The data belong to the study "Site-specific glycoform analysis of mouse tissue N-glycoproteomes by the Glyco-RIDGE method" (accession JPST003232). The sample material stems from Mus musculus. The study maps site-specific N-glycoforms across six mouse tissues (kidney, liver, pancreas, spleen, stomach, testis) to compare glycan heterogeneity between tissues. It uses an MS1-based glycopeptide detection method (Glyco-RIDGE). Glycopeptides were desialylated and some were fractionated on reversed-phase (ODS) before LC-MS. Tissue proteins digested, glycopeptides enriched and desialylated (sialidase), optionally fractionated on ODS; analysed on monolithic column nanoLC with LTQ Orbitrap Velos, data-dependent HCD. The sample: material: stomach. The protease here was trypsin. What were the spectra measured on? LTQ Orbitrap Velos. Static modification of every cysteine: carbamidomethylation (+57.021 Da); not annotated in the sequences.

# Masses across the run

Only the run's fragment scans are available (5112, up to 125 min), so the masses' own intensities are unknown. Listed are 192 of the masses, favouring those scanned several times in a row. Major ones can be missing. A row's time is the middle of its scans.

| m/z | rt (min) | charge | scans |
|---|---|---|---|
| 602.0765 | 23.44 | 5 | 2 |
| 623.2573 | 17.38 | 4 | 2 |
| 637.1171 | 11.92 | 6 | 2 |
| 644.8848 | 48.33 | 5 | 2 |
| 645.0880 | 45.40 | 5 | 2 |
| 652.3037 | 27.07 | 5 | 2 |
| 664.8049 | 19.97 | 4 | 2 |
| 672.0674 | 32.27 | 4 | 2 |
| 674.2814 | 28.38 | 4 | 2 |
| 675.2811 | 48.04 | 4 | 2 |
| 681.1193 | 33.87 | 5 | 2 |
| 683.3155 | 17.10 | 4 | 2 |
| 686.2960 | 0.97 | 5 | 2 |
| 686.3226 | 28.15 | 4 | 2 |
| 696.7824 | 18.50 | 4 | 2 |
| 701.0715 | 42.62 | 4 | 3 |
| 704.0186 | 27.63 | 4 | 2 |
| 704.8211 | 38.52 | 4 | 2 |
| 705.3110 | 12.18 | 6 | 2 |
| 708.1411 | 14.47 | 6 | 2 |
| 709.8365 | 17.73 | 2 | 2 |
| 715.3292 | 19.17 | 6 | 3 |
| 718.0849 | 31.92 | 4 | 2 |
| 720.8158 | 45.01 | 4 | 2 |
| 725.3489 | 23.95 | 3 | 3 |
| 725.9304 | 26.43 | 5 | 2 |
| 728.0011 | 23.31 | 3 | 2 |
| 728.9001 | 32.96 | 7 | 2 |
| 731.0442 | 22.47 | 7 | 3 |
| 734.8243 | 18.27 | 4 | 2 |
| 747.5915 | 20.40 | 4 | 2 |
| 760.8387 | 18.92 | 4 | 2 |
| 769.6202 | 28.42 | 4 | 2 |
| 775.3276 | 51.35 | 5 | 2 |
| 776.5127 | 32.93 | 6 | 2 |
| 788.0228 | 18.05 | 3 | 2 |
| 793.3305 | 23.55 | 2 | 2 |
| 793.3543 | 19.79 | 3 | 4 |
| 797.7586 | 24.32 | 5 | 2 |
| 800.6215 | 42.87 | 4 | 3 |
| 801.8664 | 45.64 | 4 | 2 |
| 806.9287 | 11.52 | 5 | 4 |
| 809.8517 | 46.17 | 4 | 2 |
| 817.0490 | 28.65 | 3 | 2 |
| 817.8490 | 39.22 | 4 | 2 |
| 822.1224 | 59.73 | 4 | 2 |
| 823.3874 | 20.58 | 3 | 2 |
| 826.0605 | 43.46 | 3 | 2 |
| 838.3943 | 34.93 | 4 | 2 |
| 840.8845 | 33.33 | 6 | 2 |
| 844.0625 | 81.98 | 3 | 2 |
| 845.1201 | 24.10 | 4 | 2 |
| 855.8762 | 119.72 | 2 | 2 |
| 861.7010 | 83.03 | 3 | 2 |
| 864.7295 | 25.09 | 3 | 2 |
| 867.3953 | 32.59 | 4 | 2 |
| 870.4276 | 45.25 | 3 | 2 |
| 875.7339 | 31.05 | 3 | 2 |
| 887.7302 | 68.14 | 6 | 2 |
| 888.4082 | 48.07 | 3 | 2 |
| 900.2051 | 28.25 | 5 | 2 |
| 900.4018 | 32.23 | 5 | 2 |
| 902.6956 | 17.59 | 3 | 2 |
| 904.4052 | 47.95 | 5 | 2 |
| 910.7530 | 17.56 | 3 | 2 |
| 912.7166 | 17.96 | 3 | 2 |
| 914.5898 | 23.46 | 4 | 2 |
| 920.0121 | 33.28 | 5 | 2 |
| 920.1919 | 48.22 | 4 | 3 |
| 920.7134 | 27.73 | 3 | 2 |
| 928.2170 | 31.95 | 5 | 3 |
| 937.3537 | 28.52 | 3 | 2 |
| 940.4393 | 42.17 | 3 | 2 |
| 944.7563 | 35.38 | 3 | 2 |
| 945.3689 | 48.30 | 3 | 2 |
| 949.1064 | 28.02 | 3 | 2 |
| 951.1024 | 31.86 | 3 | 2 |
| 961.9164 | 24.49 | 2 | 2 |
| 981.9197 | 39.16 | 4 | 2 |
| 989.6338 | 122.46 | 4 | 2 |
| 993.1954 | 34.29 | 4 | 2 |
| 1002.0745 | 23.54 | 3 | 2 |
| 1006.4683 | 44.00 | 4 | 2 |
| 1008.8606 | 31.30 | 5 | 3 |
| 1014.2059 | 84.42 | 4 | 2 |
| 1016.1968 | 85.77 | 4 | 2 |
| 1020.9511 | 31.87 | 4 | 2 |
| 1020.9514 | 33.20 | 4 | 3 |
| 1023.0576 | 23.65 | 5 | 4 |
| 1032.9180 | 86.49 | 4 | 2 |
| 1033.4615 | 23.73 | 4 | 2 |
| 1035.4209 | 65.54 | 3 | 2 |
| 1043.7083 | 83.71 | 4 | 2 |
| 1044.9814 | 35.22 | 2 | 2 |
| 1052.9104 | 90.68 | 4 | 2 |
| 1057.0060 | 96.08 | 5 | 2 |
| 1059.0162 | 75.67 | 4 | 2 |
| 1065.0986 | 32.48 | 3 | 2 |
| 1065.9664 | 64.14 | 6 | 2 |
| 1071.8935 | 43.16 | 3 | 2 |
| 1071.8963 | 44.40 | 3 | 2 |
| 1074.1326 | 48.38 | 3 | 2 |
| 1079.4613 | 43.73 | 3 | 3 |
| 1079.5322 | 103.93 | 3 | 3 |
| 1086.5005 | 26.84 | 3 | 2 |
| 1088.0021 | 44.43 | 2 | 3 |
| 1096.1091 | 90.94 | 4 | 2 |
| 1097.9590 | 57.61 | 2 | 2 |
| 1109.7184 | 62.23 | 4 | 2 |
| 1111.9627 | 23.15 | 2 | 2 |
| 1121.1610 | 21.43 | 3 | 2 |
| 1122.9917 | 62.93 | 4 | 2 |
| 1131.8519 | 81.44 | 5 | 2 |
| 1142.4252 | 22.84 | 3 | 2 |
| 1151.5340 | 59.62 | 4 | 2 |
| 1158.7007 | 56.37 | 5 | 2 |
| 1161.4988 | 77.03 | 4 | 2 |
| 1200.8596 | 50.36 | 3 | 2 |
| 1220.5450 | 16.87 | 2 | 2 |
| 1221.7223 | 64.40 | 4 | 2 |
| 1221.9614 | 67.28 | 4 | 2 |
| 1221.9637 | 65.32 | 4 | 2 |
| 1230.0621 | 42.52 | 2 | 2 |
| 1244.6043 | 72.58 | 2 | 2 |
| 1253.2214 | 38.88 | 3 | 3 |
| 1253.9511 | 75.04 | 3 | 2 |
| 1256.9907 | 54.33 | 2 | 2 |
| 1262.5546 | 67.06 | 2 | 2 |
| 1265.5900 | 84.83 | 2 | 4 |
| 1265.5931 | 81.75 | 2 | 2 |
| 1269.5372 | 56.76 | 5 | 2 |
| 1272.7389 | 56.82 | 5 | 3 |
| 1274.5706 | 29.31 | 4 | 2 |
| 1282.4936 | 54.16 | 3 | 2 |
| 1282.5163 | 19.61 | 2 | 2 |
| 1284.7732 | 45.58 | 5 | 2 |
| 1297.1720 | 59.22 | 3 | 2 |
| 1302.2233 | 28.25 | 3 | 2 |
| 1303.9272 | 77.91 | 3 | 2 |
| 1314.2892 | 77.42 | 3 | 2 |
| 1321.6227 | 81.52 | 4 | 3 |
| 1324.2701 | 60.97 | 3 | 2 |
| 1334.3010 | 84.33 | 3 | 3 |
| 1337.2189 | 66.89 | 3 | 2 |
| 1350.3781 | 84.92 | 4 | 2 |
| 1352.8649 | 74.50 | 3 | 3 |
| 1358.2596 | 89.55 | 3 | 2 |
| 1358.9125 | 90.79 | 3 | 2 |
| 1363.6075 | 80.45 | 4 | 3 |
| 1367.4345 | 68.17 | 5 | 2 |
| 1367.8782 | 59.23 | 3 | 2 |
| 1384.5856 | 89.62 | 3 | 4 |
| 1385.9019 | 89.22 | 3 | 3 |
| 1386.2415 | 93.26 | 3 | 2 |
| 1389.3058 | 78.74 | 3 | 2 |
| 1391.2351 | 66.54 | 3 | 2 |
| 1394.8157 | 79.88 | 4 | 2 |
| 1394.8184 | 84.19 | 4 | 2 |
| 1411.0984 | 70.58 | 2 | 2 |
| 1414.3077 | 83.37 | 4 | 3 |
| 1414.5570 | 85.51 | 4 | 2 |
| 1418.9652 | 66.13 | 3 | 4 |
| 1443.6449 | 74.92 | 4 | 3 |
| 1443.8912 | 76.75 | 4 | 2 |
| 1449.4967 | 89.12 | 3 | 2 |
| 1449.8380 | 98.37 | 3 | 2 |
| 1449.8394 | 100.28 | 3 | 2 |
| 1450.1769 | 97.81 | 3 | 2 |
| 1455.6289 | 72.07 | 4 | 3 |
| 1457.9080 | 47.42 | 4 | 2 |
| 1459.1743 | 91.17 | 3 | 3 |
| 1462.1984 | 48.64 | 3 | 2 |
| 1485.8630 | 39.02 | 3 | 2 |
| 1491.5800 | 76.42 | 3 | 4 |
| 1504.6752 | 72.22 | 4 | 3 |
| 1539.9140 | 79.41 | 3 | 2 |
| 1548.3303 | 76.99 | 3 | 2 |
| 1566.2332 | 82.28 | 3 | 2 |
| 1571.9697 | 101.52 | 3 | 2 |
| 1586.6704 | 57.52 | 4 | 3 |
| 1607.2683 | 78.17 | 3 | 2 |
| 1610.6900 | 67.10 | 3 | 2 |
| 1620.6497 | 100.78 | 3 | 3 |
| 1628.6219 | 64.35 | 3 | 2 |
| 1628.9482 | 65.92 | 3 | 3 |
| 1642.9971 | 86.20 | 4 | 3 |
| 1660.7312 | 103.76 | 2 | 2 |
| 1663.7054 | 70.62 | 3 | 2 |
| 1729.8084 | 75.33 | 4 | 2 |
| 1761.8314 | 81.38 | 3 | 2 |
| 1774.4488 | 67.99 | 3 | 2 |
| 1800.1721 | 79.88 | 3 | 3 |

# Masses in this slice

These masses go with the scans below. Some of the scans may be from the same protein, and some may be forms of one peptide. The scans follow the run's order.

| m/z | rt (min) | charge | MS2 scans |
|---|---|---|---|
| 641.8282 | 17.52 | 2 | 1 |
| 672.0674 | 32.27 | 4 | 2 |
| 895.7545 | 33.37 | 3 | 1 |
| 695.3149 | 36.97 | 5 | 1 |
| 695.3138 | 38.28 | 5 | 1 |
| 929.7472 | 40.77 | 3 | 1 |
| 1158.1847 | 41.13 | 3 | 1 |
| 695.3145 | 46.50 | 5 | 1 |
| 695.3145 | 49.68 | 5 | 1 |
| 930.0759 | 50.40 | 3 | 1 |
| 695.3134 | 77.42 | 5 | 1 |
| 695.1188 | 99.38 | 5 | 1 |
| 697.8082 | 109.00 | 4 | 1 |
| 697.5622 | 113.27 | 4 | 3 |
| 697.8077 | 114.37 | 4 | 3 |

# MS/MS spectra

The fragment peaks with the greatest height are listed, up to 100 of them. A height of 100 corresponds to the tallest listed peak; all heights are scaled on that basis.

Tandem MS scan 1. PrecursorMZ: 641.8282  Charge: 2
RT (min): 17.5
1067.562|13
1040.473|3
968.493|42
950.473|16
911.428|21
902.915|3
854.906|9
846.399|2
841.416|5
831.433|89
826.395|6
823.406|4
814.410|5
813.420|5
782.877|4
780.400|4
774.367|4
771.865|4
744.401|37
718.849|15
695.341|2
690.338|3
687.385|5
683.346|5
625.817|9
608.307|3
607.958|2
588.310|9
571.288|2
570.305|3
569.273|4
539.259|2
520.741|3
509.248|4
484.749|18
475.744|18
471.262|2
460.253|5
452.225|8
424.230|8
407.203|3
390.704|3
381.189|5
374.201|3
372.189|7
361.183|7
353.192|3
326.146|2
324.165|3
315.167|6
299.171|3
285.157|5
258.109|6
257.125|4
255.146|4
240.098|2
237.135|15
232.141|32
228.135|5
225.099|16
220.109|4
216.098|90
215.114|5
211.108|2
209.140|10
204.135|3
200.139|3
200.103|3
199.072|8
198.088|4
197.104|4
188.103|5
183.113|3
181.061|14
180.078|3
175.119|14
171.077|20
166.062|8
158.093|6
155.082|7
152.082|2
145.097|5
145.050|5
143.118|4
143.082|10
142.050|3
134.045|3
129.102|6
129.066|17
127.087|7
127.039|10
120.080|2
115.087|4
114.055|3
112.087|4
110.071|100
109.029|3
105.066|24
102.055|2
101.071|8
Assignments:
y1 +R	175.119
y2 +G	232.141
y3 +E	361.183
y4 +V	460.253
y5 +Q	588.310
y6 +V	687.385
y7 +G	744.401
y8 +S	831.433
y9 +H	968.493
y9^2	484.749
y10 +V	1067.562
b2 +SQ	216.098
b3 +V	315.167
b4 +H	452.225
b5 +S	539.259
b8 +GVQ	823.406
y1-17	158.093
y2-17	215.114
y5-18	570.305
y5-17	571.288
y8-18	813.420
y8-17	814.410
y9-18	950.473
y9-18^2	475.744
b2-18	198.088
b2-17	199.072
a2	188.103
a4	424.230
HS-28 internal	197.104
QV-28 internal	200.139
VH-28 internal	209.140
HS internal	225.099
QV internal	228.135
VH internal	237.135
GVQ internal	285.157
VHS internal	324.165
SGVQ internal	372.189
VHSG internal	381.189
immonium Q	101.071
immonium E	102.055
immonium H	110.071
immonium R-17	112.087
Best hit: SQVHSGVQVEGR (confidence 99%)
From: Truncated profilaggrin/filaggrin flaky tail mutant form (Flg, C1KG51), a common contaminant

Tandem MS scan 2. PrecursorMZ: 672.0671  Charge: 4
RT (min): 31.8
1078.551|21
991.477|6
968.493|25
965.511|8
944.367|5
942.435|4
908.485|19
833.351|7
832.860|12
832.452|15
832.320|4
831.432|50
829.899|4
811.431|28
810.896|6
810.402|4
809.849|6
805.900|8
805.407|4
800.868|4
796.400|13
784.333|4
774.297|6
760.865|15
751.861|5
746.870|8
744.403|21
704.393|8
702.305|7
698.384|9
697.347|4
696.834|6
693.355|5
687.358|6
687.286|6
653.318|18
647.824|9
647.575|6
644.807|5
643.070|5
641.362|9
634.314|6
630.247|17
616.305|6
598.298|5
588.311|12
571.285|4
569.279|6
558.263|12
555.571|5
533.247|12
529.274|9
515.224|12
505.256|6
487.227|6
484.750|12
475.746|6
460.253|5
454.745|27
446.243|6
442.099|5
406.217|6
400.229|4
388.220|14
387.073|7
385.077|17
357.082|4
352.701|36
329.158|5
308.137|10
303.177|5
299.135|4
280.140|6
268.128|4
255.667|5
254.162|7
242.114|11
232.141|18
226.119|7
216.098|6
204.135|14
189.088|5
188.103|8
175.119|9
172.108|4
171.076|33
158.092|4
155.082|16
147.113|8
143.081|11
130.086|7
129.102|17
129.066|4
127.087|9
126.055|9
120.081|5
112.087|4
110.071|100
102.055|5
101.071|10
Compared with scan 1, the neutral mass is about 1402.60 Da heavier. Recurring here: scan 1's y1, y2, y4, y5, y7, y8, y9 and y9^2.
Assignments:
y1 +R	175.119
y2 +G	232.141
y4 +VE	460.253
y5 +Q	588.311
y7 +GV	744.403
y8 +S	831.432
y9 +H	968.493
y9^2	484.750
y18^2	942.435
b2 +RP	254.162
b6^3	268.128
b12^2	702.305
b14^2 +SQ	809.849
y1-17	158.092
y5-17	571.285
y9-18^2	475.746
b6-98	704.393
b6-98^2	352.701
b12-98^2	653.318
b13-98^2	696.834
b14-98^2	760.865
b15-98^2	810.402
p-98^4	647.575
immonium Q	101.071
immonium E	102.055
immonium H	110.071
immonium R-17	112.087
p-98^4 iso1	647.824
Best hit: RPRQPS[Phospho]PSQSSDSQVHSGVQVEGR (confidence 95%)
From: Truncated profilaggrin/filaggrin flaky tail mutant form (Flg, C1KG51), a common contaminant

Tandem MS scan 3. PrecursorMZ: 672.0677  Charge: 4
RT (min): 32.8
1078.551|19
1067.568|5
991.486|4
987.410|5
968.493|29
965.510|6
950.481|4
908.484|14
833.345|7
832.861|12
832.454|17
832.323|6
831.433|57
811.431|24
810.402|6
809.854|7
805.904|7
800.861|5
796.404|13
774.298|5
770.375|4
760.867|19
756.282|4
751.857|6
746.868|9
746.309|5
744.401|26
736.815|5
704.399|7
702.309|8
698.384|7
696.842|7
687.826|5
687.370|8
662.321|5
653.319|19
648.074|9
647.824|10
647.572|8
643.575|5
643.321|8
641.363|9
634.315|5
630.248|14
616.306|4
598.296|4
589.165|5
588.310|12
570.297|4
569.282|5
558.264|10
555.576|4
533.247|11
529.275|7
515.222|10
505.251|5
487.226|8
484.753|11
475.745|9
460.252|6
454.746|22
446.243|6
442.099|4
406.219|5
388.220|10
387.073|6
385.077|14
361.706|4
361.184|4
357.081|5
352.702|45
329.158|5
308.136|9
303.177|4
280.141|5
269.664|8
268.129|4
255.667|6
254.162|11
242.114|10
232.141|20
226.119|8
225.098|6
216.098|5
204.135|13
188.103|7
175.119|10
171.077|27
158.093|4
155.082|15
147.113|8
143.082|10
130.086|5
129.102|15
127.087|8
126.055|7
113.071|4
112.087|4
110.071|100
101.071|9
Same precursor as scan 2. Shared peaks include scan 2's y1, y2, y4, y5, y7, y8, y9 and y9^2.
Assignments:
y1 +R	175.119
y2 +G	232.141
y3 +E	361.184
y4 +V	460.252
y5 +Q	588.310
y7 +GV	744.401
y8 +S	831.433
y9 +H	968.493
y9^2	484.753
y10 +V	1067.568
b2 +RP	254.162
b4^2 +RQ	269.664
b6^3 +PS[Phospho]	268.129
b12^2	702.309
b14^2 +SQ	809.854
y1-17	158.093
y5-18	570.297
y9-18	950.481
y9-18^2	475.745
b6-98	704.399
b6-98^2	352.702
b12-98^2	653.319
b13-98^2	696.842
b13-18^2	736.815
b14-98^2	760.867
b15-98^2	810.402
p-98^4	647.572
SQ-28 internal	188.103
SQ internal	216.098
HS internal	225.098
QP internal	226.119
immonium Q	101.071
immonium H	110.071
immonium R-17	112.087
p-98^4 iso1	647.824
p-98^4 iso2	648.074
Best hit: RPRQPS[Phospho]PSQSSDSQVHSGVQVEGR (confidence 75%) / RPRQPSPSQS[Phospho]SDSQVHSGVQVEGR (confidence 10%) / RPRQPSPSQSS[Phospho]DSQVHSGVQVEGR (confidence 5%) / RPRQPSPS[Phospho]QSSDSQVHSGVQVEGR (confidence 5%)
Same sequence; the site is what is uncertain.
From: Truncated profilaggrin/filaggrin flaky tail mutant form (Flg, C1KG51), a common contaminant

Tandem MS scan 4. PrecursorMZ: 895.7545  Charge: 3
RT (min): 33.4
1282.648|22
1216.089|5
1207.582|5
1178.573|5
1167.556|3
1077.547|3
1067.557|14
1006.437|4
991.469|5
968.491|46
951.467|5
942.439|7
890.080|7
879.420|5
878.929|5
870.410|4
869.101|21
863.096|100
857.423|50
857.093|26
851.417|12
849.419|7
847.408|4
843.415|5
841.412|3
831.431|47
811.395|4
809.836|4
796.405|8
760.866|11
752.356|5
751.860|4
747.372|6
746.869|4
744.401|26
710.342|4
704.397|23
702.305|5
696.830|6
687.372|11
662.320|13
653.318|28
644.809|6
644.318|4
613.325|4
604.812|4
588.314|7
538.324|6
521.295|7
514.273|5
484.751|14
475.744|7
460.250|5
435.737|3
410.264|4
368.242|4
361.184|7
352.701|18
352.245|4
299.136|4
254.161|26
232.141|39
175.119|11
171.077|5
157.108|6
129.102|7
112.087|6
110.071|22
Same neutral mass as scan 2, at another charge, but 2 min later. Shared peaks include scan 2's y2, y4, y5, y7, y8, y9, y9^2 and y18^2.
Assignments:
y1 +R	175.119
y2 +G	232.141
y3 +E	361.184
y4 +V	460.250
y5 +Q	588.314
y6 +V	687.372
y7 +G	744.401
y8 +S	831.431
y9 +H	968.491
y9^2	484.751
y10 +V	1067.557
y12 +SQ	1282.648
y18^2	942.439
b2 +RP	254.161
b3 +R	410.264
b4 +Q	538.324
b12^2	702.305
y1-18	157.108
y9-17	951.467
y9-18^2	475.744
y11-17	1178.573
y16-18^2	841.412
y22-98^2	1167.556
y23-98^2	1216.089
b4-17	521.295
b6-98	704.397
b6-98^2	352.701
b12-98^2	653.318
b13-98^2	696.830
b14-98^2	760.866
b16-98^2	878.929
p-98^3	863.096
p-17^3	890.080
immonium H	110.071
immonium R-17	112.087
Best hit: RPRQPS[Phospho]PSQSSDSQVHSGVQVEGR (confidence 98%)
From: Truncated profilaggrin/filaggrin flaky tail mutant form (Flg, C1KG51), a common contaminant

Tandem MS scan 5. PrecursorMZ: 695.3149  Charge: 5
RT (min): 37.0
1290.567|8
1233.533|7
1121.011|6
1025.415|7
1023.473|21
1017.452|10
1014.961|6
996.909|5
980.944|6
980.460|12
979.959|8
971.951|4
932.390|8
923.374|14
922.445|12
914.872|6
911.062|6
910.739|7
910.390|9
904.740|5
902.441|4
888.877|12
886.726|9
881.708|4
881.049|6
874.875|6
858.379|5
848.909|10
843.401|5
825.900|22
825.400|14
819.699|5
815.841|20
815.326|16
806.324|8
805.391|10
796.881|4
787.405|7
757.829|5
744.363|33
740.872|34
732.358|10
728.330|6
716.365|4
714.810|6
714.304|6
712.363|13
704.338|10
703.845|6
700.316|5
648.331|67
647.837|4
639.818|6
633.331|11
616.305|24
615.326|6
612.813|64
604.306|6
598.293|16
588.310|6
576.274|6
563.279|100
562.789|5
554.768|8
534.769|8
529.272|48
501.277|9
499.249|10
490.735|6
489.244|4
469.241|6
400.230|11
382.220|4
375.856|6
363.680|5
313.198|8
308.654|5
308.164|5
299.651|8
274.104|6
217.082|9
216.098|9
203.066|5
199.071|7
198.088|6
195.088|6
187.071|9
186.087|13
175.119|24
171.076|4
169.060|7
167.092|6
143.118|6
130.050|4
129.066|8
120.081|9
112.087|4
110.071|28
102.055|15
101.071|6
Assignments:
y1 +R	175.119
y5	489.244
y6 +S	576.274
y7 +Q	704.338
y9^2 +HR	499.249
y10^2 +A	534.769
y11^2 +G	563.279
y11^3	375.856
y12^2 +V	612.813
y13^2 +A	648.331
y14^2 +Q	712.363
y15^2 +G	740.872
y16^2 +E	805.391
y17^2 +S	848.909
y18^2 +F	922.445
y19^2 +D	979.959
y20^2 +S	1023.473
y21^3 +H	728.330
y26^3	886.726
y27^3 +A	910.390
b3 +RGV	313.198
b4 +S	400.230
b5 +E	529.272
b6 +S	616.305
b6^2	308.654
b7 +Q	744.363
b9 +AS	902.441
b10 +D	1017.452
b12 +SE	1233.533
b13 +G	1290.567
b14^2 +H	714.304
b15^2 +S	757.829
b17^2 +DF	888.877
b18^2 +S	932.390
b19^2 +E	996.909
b20^2 +G	1025.415
y8-17	843.401
y9-17	980.460
y9-17^2	490.735
y11-17^2	554.768
y12-17^2	604.306
y13-17^2	639.818
y14-17^2	703.845
y15-17^2	732.358
y16-17^2	796.881
y20-17^2	1014.961
b4-18	382.220
b6-18	598.293
b6-18^2	299.651
b7-18^2	363.680
b16-18^2	806.324
b18-18^2	923.374
a5	501.277
a6	588.310
a7	716.365
GA internal	129.066
GH-28 internal	167.092
EG-18 internal	169.060
GQ internal	186.087
EG internal	187.071
GH internal	195.088
SQ-18 internal	198.088
SE-18 internal	199.071
SD internal	203.066
SQ internal	216.098
SE internal	217.082
ASD internal	274.104
immonium Q	101.071
immonium E	102.055
immonium H	110.071
immonium R-17	112.087
immonium F	120.081
b14^2 iso1	714.810
Best hit: RGVSESQASDSEGHSDFSEGQAVGAHRQSGAGQ[Deamidated]R (confidence 90%)
From: Truncated profilaggrin/filaggrin flaky tail mutant form (Flg, C1KG51), a common contaminant

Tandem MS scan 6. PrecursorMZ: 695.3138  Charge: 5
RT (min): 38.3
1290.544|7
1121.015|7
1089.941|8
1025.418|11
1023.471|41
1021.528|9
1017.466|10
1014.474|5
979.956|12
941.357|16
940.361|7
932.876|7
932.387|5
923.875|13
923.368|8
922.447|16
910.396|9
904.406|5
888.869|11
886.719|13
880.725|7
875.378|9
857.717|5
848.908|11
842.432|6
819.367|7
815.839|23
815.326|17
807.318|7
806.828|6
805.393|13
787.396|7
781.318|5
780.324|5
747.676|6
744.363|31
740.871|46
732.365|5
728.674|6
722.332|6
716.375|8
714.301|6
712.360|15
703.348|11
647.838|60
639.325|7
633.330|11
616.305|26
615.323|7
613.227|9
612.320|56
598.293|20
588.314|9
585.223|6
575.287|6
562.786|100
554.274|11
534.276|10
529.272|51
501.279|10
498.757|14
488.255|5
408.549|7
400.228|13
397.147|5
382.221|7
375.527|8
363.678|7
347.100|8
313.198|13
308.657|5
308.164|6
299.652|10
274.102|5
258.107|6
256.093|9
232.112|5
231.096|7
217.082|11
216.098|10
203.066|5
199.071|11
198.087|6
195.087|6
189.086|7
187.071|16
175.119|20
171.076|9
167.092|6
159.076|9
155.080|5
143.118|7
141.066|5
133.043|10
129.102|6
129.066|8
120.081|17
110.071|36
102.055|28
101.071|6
Same precursor as scan 5. A modification may sit on another residue here, which would move the fragments between the two sites. Recurring here: scan 5's y15^2, y16^2, y17^2, y18^2, y19^2, y20^2, y26^3 and y27^3.
Assignments:
y1 +R	175.119
y5	488.255
y6 +S	575.287
y7 +Q	703.348
y9^2 +HR	498.757
y10^2 +A	534.276
y11^2 +G	562.786
y11^3	375.527
y12^2 +V	612.320
y12^3	408.549
y13^2 +A	647.838
y14^2 +Q[Deamidated]	712.360
y15^2 +G	740.871
y16^2 +E	805.393
y17^2 +S	848.908
y18^2 +F	922.447
y19^2 +D	979.956
y20^2 +S	1023.471
y24^3	819.367
y25^3 +D	857.717
y26^3 +S	886.719
y27^3 +A	910.396
b3 +RGV	313.198
b4 +S	400.228
b5 +E	529.272
b6 +S	616.305
b6^2	308.657
b7 +Q	744.363
b10 +ASD	1017.466
b13 +SEG	1290.544
b17^2	888.869
b18^2 +S	932.387
b20^2 +EG	1025.418
b21^2 +Q[Deamidated]	1089.941
y11-17^2	554.274
y13-17^2	639.325
y15-17^2	732.365
y20-18^2	1014.474
b4-18	382.221
b6-18	598.293
b6-18^2	299.652
b7-18^2	363.678
b16-17^2	806.828
b18-17^2	923.875
a5	501.279
GA internal	129.066
AS-18 internal	141.066
AS internal	159.076
GH-28 internal	167.092
EG internal	187.071
SE-28 internal	189.086
GH internal	195.087
SQ-18 internal	198.087
SE-18 internal	199.071
SD internal	203.066
SQ internal	216.098
SE internal	217.082
ASD-18 internal	256.093
GQ[Deamidated]A internal	258.107
ASD internal	274.102
GHSD internal	397.147
immonium Q	101.071
immonium E	102.055
immonium H	110.071
immonium F	120.081
Best hit: RGVSESQASDSEGHSDFSEGQ[Deamidated]AVGAHRQSGAGQR (confidence 99%)
From: Truncated profilaggrin/filaggrin flaky tail mutant form (Flg, C1KG51), a common contaminant

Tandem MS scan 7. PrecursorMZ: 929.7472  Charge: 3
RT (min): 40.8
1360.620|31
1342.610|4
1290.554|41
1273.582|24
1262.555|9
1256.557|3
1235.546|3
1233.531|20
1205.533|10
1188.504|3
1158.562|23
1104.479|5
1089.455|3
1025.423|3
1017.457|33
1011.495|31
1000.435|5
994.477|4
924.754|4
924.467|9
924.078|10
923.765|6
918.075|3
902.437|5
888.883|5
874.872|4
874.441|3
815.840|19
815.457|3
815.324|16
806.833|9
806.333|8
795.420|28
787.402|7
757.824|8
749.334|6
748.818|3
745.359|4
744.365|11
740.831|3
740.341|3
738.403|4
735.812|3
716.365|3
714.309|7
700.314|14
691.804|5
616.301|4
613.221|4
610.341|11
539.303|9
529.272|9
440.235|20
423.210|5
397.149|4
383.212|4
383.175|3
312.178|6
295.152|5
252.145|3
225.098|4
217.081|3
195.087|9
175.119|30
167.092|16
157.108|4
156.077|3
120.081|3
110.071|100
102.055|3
Against scan 6, the neutral mass is about 685.31 Da lighter. Shared peaks include that scan's b5, b6, b7, b10, b13, b17^2, b20^2 and y1.
Assignments:
y1 +R	175.119
y2 +H	312.178
y3 +A	383.212
y4 +G	440.235
y5 +V	539.303
y6 +A	610.341
y7 +Q	738.403
y8 +G	795.420
y9 +E	924.467
y10 +S	1011.495
y11 +F	1158.562
y12 +D	1273.582
y13 +S	1360.620
y14^2 +H	749.334
b5	529.272
b6 +S	616.301
b7 +Q	744.365
b9 +AS	902.437
b10 +D	1017.457
b11 +S	1104.479
b12 +E	1233.531
b13 +G	1290.554
b14^2 +H	714.309
b15^2 +S	757.824
b17^2 +DF	888.883
b20^2 +SEG	1025.423
b21^2 +Q	1089.455
y1-18	157.108
y2-17	295.152
y4-17	423.210
y10-17	994.477
y12-17	1256.557
y13-18	1342.610
y14-18^2	740.341
y14-17^2	740.831
b10-17	1000.435
b15-18^2	748.818
b16-18^2	806.333
b16-17^2	806.833
a7	716.365
a9	874.441
a12	1205.533
a13	1262.555
p-17^3	924.078
GH-28 internal	167.092
GH internal	195.087
SE internal	217.081
HS internal	225.098
GHSD internal	397.149
immonium E	102.055
immonium H	110.071
immonium F	120.081
Best hit: RGVSESQASDSEGHSDFSEGQAVGAHR (confidence 99%)
From: Truncated profilaggrin/filaggrin flaky tail mutant form (Flg, C1KG51), a common contaminant

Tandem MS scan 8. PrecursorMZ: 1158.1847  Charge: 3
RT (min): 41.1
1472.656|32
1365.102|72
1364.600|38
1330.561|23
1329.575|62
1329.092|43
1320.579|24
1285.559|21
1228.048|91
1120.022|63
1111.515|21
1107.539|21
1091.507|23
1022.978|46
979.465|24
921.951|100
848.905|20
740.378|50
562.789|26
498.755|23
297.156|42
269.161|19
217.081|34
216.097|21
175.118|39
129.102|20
Same neutral mass as scan 6, at another charge, but 3 min later. A modification may sit on another residue here, which would move the fragments between the two sites. Shared peaks include that scan's y1, y9^2 and y11^2.
Assignments:
y1 +R	175.118
y9^2	498.755
y11^2 +GA	562.789
y15^2	740.378
y18^2 +FSE	921.951
y19^2 +D	979.465
y20^2 +S	1022.978
y21^2 +H	1091.507
y22^2 +G	1120.022
y24^2 +SE	1228.048
y25^2 +D	1285.559
y26^2 +S	1329.092
y27^2 +A	1364.600
y29^2 +SQ[Deamidated]	1472.656
y11-17	1107.539
y22-17^2	1111.515
y26-17^2	1320.579
QS internal	216.097
SE internal	217.081
y27^2 iso1	1365.102
Best hit: RGVSESQ[Deamidated]ASDSEGHSDFSEGQAVGAHRQSGAGQR (confidence 80%) / RGVSESQASDSEGHSDFSEGQAVGAHRQSGAGQR via the M+1 peak (confidence 10%)
The 1 Da shift has two readings: isotope or deamidation.
From: Truncated profilaggrin/filaggrin flaky tail mutant form (Flg, C1KG51), a common contaminant

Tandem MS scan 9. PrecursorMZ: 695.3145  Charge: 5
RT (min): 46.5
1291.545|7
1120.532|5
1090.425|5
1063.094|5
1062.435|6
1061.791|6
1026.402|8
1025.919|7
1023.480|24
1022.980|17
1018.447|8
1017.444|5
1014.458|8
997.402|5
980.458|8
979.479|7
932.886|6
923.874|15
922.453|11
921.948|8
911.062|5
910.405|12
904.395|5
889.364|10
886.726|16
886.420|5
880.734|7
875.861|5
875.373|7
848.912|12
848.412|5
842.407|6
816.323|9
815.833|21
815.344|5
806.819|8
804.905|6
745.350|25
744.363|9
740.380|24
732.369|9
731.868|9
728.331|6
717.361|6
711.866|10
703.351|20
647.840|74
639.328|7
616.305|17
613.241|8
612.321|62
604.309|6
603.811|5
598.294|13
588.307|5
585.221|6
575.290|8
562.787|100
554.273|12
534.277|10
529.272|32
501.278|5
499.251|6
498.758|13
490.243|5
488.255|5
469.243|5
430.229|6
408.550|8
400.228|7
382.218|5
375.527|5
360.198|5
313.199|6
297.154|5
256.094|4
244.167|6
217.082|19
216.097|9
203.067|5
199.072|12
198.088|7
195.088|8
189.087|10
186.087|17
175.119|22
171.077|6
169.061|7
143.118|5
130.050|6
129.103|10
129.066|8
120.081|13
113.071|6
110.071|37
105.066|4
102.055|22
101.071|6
The same precursor as scan 5, but 10 min later. A modification may sit on another residue here, which would move the fragments between the two sites. Recurring here: scan 5's b3, b4, b5, b6 and y1.
Assignments:
y1 +R	175.119
y3 +GQ	360.198
y5 +GA	488.255
y6 +S	575.290
y7 +Q	703.351
y8^2 +R	430.229
y9^2 +H	498.758
y10^2 +A	534.277
y11^2 +G	562.787
y11^3	375.527
y12^2 +V	612.321
y12^3	408.550
y13^2 +A	647.840
y14^2 +Q	711.866
y15^2 +G	740.380
y16^2 +E	804.905
y17^2 +S	848.412
y18^2 +F	921.948
y20^2 +SD	1022.980
b3 +RGV	313.199
b4 +S	400.228
b5 +E	529.272
b6 +S	616.305
b7 +Q[Deamidated]	745.350
b10 +ASD	1018.447
b13 +SEG	1291.545
b16^2 +HSD	815.833
b17^2 +F	889.364
b18^2 +S	932.886
b19^2 +E	997.402
b20^2 +G	1025.919
y9-17^2	490.243
y11-17^2	554.273
y12-17^2	603.811
y13-17^2	639.328
y15-17^2	731.868
y20-17^2	1014.458
b4-18	382.218
b6-18	598.294
b7-17	728.331
b16-18^2	806.819
b18-18^2	923.874
a5	501.278
a6	588.307
GA internal	129.066
GQ internal	186.087
SE-28 internal	189.087
GH internal	195.088
QS-18 internal	198.088
SE-18 internal	199.072
SD internal	203.067
QS internal	216.097
SE internal	217.082
immonium Q	101.071
immonium E	102.055
immonium H	110.071
immonium F	120.081
y12-17^2 iso1	604.309
y15-17^2 iso1	732.369
y18^2 iso1	922.453
y20^2 iso1	1023.480
Best hit: RGVSESQ[Deamidated]ASDSEGHSDFSEGQAVGAHRQSGAGQR (confidence 95%)
From: Truncated profilaggrin/filaggrin flaky tail mutant form (Flg, C1KG51), a common contaminant

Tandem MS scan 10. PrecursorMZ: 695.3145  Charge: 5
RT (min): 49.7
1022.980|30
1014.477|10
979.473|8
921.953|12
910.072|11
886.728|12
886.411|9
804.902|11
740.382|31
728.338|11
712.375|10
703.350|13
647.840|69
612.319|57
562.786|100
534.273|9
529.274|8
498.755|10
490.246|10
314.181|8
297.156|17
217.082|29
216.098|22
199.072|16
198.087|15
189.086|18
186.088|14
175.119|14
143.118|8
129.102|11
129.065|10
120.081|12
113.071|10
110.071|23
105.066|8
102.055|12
The same precursor as scan 9, but 3 min later. Recurring here: that scan's y10^2, y11^2, y12^2, y13^2, y15^2, y16^2, y18^2 and y20^2.
Assignments:
y1 +R	175.119
y7	703.350
y9^2 +HR	498.755
y10^2 +A	534.273
y11^2 +G	562.786
y12^2 +V	612.319
y13^2 +A	647.840
y15^2 +GQ	740.382
y16^2 +E	804.902
y18^2 +FS	921.953
y19^2 +D	979.473
y20^2 +S	1022.980
y27^3	910.072
b5	529.274
y9-17^2	490.246
y20-17^2	1014.477
GA internal	129.065
GQ internal	186.088
SE-28 internal	189.086
QS-18 internal	198.087
SE-18 internal	199.072
QS internal	216.098
SE internal	217.082
immonium E	102.055
immonium H	110.071
immonium F	120.081
Best hit: RGVSESQ[Deamidated]ASDSEGHSDFSEGQAVGAHRQSGAGQR (confidence 70%) / RGVSESQASDSEGHSDFSEGQAVGAHRQSGAGQR via the M+1 peak (confidence 20%)
The 1 Da shift has two readings: isotope or deamidation.
From: Truncated profilaggrin/filaggrin flaky tail mutant form (Flg, C1KG51), a common contaminant

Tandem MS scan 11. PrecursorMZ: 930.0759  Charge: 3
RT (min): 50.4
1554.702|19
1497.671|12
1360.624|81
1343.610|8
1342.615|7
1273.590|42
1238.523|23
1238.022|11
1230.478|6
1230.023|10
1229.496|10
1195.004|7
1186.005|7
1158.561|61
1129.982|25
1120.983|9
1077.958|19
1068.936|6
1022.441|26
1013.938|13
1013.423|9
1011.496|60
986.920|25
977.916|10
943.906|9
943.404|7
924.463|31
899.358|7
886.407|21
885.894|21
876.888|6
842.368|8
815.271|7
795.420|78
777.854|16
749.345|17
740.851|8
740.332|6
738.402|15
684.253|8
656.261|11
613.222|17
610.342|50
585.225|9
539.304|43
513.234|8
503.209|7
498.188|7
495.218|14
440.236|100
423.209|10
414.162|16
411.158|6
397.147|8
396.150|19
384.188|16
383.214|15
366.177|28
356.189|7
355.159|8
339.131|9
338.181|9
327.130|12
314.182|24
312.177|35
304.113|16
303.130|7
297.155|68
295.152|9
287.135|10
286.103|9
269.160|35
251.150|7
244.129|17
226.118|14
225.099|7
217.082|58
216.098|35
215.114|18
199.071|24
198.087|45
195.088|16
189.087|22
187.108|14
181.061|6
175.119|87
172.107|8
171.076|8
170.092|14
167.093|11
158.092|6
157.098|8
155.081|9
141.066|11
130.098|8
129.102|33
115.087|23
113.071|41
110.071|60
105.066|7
Assignments:
y1 +R	175.119
y2 +H	312.177
y3 +A	383.214
y4 +G	440.236
y5 +V	539.304
y6 +A	610.342
y7 +Q	738.402
y8 +G	795.420
y9 +E	924.463
y10 +S	1011.496
y11 +F	1158.561
y12 +D	1273.590
y13 +S	1360.624
y14 +H	1497.671
y14^2	749.345
y15 +G	1554.702
y15^2	777.854
y17^2 +SE	885.894
y18^2 +D	943.404
y19^2 +S	986.920
y20^2 +A	1022.441
y23^2 +ESQ[Deamidated]	1195.004
y24^2 +S	1238.523
y1-17	158.092
y2-17	295.152
y4-17	423.209
y13-18	1342.615
y14-18^2	740.332
y17-18^2	876.888
y19-18^2	977.916
y21-18^2	1077.958
b25-18^2	1230.023
GV-28 internal	129.102
GV internal	157.098
GH-28 internal	167.093
VS internal	187.108
SE-28 internal	189.087
GH internal	195.088
SE-18 internal	199.071
SE internal	217.082
HS internal	225.099
GVS-18 internal	226.118
GVS internal	244.129
SES-18 internal	286.103
SES internal	304.113
GHSD internal	397.147
immonium H	110.071
y18^2 iso1	943.906
y13-18 iso1	1343.610
Best hit: RGVSESQ[Deamidated]ASDSEGHSDFSEGQAVGAHR (confidence 45%) / RGVSESQASDSEGHSDFSEGQAVGAHR via the M+1 peak (confidence 45%)
The 1 Da shift has two readings: isotope or deamidation.
From: Truncated profilaggrin/filaggrin flaky tail mutant form (Flg, C1KG51), a common contaminant

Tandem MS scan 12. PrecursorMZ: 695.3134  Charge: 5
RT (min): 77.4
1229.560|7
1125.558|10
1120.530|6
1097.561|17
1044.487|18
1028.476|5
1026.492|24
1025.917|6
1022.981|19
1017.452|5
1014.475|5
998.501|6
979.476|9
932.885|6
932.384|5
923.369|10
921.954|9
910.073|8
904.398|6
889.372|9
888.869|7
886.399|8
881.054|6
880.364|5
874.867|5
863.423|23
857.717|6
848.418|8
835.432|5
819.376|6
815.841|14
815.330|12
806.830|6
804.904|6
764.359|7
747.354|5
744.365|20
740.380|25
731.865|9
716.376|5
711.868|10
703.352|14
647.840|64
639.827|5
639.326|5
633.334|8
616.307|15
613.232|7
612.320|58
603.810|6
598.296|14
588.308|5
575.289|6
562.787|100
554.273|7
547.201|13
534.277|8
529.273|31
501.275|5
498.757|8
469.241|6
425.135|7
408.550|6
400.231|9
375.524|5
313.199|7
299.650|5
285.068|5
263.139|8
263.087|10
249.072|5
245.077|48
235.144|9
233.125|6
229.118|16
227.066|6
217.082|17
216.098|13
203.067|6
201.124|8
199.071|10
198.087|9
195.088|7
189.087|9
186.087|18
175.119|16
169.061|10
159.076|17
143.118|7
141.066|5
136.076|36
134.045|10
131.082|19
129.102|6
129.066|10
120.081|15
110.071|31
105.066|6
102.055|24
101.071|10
Assignments: -
Best hit: unidentified

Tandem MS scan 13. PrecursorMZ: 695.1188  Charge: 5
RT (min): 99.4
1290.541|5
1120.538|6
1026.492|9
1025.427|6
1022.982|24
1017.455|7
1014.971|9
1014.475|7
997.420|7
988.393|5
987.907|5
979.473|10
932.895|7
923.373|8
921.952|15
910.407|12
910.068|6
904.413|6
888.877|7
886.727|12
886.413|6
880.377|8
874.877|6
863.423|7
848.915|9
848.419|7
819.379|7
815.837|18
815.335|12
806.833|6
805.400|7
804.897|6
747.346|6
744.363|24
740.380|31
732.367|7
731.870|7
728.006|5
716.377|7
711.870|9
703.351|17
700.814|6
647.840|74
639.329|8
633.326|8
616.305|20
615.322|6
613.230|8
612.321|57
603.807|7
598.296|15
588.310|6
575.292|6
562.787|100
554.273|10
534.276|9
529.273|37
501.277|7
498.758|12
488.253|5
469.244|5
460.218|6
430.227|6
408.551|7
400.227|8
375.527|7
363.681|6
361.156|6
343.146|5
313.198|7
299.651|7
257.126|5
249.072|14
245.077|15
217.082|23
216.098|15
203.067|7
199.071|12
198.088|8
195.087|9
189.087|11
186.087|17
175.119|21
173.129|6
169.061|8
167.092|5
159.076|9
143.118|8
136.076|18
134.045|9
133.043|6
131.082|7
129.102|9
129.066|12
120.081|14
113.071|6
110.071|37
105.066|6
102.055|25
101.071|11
Compared with scan 6, this peptide measures about 0.98 Da lighter. The peaks in common include that scan's y7, y9^2, y10^2, y11^2, y11^3, y12^2, y12^3 and y13^2. Moved by the same mass, divided by the ion's charge: that scan's y14^2 to 711.870, y15^2 to 740.380, y16^2 to 804.897, y17^2 to 848.419, y18^2 to 921.952.
Assignments:
y1 +R	175.119
y5	488.253
y6 +S	575.292
y7 +Q	703.351
y8^2 +R	430.227
y9^2 +H	498.758
y10^2 +A	534.276
y11^2 +G	562.787
y11^3	375.527
y12^2 +V	612.321
y12^3	408.551
y13^2 +A	647.840
y14^2 +Q	711.870
y15^2 +G	740.380
y16^2 +E	804.897
y17^2 +S	848.419
y18^2 +F	921.952
y19^2 +D	979.473
y20^2 +S	1022.982
y21^3 +H	728.006
y27^3	910.068
b3 +RGV	313.198
b4 +S	400.227
b5 +E	529.273
b6 +S	616.305
b7 +Q	744.363
b10 +ASD	1017.455
b13 +SEG	1290.541
b16^2 +HSD	815.335
b17^2 +F	888.877
b20^2 +SEG	1025.427
y11-17^2	554.273
y12-17^2	603.807
y13-17^2	639.329
y15-17^2	731.870
y20-17^2	1014.475
b6-18	598.296
b6-18^2	299.651
b7-18^2	363.681
b16-17^2	806.833
b19-18^2	987.907
b19-17^2	988.393
a5	501.277
a6	588.310
GA internal	129.066
AS-28 internal	131.082
AS internal	159.076
GH-28 internal	167.092
GQ internal	186.087
SE-28 internal	189.087
GH internal	195.087
SQ-18 internal	198.088
SE-18 internal	199.071
SD internal	203.067
SQ internal	216.098
SE internal	217.082
GQA internal	257.126
immonium Q	101.071
immonium E	102.055
immonium H	110.071
immonium F	120.081
y15-17^2 iso1	732.367
y16^2 iso1	805.400
b16^2 iso1	815.837
y17^2 iso1	848.915
y27^3 iso1	910.407
y20-17^2 iso1	1014.971
Best hit: RGVSESQASDSEGHSDFSEGQAVGAHRQSGAGQR (confidence 99%)
From: Truncated profilaggrin/filaggrin flaky tail mutant form (Flg, C1KG51), a common contaminant

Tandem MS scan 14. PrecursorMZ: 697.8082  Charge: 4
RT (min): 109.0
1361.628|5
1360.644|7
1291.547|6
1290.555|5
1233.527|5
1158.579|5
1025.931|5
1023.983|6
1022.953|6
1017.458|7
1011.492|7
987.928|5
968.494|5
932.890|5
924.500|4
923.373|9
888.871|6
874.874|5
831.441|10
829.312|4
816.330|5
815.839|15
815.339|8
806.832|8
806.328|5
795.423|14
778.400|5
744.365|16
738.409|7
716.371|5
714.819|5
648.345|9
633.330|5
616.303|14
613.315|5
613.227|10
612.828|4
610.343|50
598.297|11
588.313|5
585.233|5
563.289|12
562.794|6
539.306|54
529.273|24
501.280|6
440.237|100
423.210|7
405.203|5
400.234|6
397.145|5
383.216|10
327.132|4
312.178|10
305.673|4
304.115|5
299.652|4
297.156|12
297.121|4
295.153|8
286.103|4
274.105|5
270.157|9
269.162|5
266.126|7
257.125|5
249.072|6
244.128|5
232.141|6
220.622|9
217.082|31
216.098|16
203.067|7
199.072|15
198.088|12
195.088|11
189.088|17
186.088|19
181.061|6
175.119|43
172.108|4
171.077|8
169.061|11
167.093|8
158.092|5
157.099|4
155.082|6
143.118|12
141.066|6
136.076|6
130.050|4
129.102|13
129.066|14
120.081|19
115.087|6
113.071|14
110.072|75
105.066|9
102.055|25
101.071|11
Assignments: -
Best hit: none found

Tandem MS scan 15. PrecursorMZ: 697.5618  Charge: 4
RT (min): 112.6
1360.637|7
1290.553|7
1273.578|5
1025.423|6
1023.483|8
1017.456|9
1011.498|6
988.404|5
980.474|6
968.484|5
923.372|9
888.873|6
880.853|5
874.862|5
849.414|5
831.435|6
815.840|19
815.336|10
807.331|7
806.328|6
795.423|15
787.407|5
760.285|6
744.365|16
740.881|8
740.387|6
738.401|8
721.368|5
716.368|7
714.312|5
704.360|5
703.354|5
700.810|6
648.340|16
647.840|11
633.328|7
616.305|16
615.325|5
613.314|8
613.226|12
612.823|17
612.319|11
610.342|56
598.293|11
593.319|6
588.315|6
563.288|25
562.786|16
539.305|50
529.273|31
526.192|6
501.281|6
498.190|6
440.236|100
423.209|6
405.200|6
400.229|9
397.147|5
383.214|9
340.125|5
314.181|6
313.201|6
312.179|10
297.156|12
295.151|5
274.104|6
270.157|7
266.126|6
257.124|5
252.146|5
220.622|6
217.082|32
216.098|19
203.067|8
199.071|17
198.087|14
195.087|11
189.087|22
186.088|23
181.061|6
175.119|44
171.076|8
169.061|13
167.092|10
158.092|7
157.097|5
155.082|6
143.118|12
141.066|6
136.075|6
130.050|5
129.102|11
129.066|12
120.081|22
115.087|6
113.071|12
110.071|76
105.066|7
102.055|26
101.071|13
Same neutral mass as scan 7, in a different charge state, but 72 min later. Recurring here: scan 7's y4, y5, y6, y7, y8, y10, y12 and y13.
Assignments:
y1 +R	175.119
y2 +H	312.179
y3 +A	383.214
y4 +G	440.236
y4^2	220.622
y5 +V	539.305
y5^2	270.157
y6 +A	610.342
y7 +Q	738.401
y8 +G	795.423
y10 +SE	1011.498
y12 +DF	1273.578
y13 +S	1360.637
b3 +RGV	313.201
b4 +S	400.229
b5 +E	529.273
b6 +S	616.305
b7 +Q	744.365
b10 +ASD	1017.456
b13 +SEG	1290.553
b14^2 +H	714.312
b16^2 +SD	815.336
b17^2 +F	888.873
b20^2 +SEG	1025.423
y1-17	158.092
y2-17	295.151
y4-17	423.209
y6-17	593.319
y7-17	721.368
b6-18	598.293
b16-18^2	806.328
b19-17^2	988.404
a5	501.281
a7	716.368
GA internal	129.066
GV-28 internal	129.102
GV internal	157.097
GH-28 internal	167.092
GQ internal	186.088
SE-28 internal	189.087
GH internal	195.087
SQ-18 internal	198.087
SE-18 internal	199.071
SD internal	203.067
SQ internal	216.098
SE internal	217.082
GQA internal	257.124
GAH internal	266.126
ASD internal	274.104
HSD internal	340.125
GHSD internal	397.147
immonium Q	101.071
immonium E	102.055
immonium H	110.071
immonium F	120.081
b16^2 iso1	815.840
Best hit: RGVSESQASDSEGHSDFSEGQAVGAHR (confidence 99%)
From: Truncated profilaggrin/filaggrin flaky tail mutant form (Flg, C1KG51), a common contaminant

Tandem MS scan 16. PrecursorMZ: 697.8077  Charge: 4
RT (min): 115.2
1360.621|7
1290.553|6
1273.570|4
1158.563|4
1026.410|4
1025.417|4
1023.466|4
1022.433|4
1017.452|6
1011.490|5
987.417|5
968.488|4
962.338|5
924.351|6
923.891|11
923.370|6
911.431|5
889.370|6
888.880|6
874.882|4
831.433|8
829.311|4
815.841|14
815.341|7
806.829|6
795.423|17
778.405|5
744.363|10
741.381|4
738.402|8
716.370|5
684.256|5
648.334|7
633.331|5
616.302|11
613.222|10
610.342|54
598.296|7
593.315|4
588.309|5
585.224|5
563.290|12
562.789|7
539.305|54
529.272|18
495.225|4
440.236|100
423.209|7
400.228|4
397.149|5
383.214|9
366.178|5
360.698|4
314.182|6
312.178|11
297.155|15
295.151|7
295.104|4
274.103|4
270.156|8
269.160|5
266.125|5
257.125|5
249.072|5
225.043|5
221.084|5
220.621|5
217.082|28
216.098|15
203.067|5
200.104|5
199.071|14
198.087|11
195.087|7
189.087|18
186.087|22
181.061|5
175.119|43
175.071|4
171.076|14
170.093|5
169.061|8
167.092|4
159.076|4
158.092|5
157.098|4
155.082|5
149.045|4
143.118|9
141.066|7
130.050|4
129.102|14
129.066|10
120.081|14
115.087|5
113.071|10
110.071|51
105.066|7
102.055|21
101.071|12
Assignments:
y1 +R	175.119
y2 +H	312.178
y3 +A	383.214
y4 +G	440.236
y4^2	220.621
y5 +V	539.305
y5^2	270.156
y6 +A	610.342
y7 +Q	738.402
y8 +G	795.423
y10 +SE	1011.490
y11 +F	1158.563
y13 +SD	1360.621
y20^2	1022.433
b4	400.228
b5 +E	529.272
b6 +S	616.302
b7 +Q	744.363
b10 +ASD	1017.452
b13 +SEG	1290.553
b16^2 +HSD	815.341
b17^2 +F	888.880
b20^2 +SEG	1025.417
y1-17	158.092
y2-17	295.151
y4-17	423.209
y6-17	593.315
y8-17	778.405
b6-18	598.296
b16-17^2	806.829
b18-18^2	923.370
a6	588.309
a7	716.370
GA internal	129.066
GV-28 internal	129.102
AS-18 internal	141.066
GV internal	157.098
AS internal	159.076
GH-28 internal	167.092
SD-28 internal	175.071
GQ internal	186.087
SE-28 internal	189.087
GH internal	195.087
SQ-18 internal	198.087
SE-18 internal	199.071
QA internal	200.104
SD internal	203.067
SQ internal	216.098
SE internal	217.082
GQA internal	257.125
GAH internal	266.125
ASD internal	274.103
GHSD internal	397.149
immonium Q	101.071
immonium E	102.055
immonium H	110.071
immonium F	120.081
b16^2 iso1	815.841
Best hit: RGVSESQASDSEGHSDFSEGQAVGAHR via the M+1 peak (confidence 75%)
From: Truncated profilaggrin/filaggrin flaky tail mutant form (Flg, C1KG51), a common contaminant, if the peptide is right

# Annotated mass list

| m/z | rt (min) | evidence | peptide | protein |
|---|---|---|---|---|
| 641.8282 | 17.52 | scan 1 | SQVHSGVQVEGR | Flg, a contaminant |
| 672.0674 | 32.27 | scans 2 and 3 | RPRQPS[Phospho]PSQSSDSQVHSGVQVEGR | Flg, a contaminant |
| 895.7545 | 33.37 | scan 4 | RPRQPS[Phospho]PSQSSDSQVHSGVQVEGR | Flg, a contaminant |
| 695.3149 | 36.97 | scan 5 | RGVSESQASDSEGHSDFSEGQAVGAHRQSGAGQ[Deamidated]R | Flg, a contaminant |
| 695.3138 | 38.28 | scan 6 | RGVSESQASDSEGHSDFSEGQ[Deamidated]AVGAHRQSGAGQR | Flg, a contaminant |
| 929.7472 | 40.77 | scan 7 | RGVSESQASDSEGHSDFSEGQAVGAHR | Flg, a contaminant |
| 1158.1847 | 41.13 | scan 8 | RGVSESQ[Deamidated]ASDSEGHSDFSEGQAVGAHRQSGAGQR (uncertain) | Flg, a contaminant |
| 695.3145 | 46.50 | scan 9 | RGVSESQ[Deamidated]ASDSEGHSDFSEGQAVGAHRQSGAGQR | Flg, a contaminant |
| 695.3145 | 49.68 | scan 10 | RGVSESQ[Deamidated]ASDSEGHSDFSEGQAVGAHRQSGAGQR (uncertain) | Flg, a contaminant |
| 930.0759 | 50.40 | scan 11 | RGVSESQ[Deamidated]ASDSEGHSDFSEGQAVGAHR (uncertain) | Flg, a contaminant |
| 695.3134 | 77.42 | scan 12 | unknown | - |
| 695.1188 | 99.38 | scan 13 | RGVSESQASDSEGHSDFSEGQAVGAHRQSGAGQR | Flg, a contaminant |
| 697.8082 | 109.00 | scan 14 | unknown | - |
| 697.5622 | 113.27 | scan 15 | RGVSESQASDSEGHSDFSEGQAVGAHR | Flg, a contaminant |
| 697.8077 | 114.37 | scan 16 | RGVSESQASDSEGHSDFSEGQAVGAHR via the M+1 peak (uncertain) | Flg, a contaminant, if the peptide is right |

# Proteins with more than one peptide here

- Scans 1, 2, 3, 4, 5, 6, 7, 8, 9, 10, 11, 13 and 15: 4 peptides of Truncated profilaggrin/filaggrin flaky tail mutant form (Flg, C1KG51), a common contaminant. These scans cover residues 317-340 and 408-441 of its 1920 residues. Scan 16 may belong here too.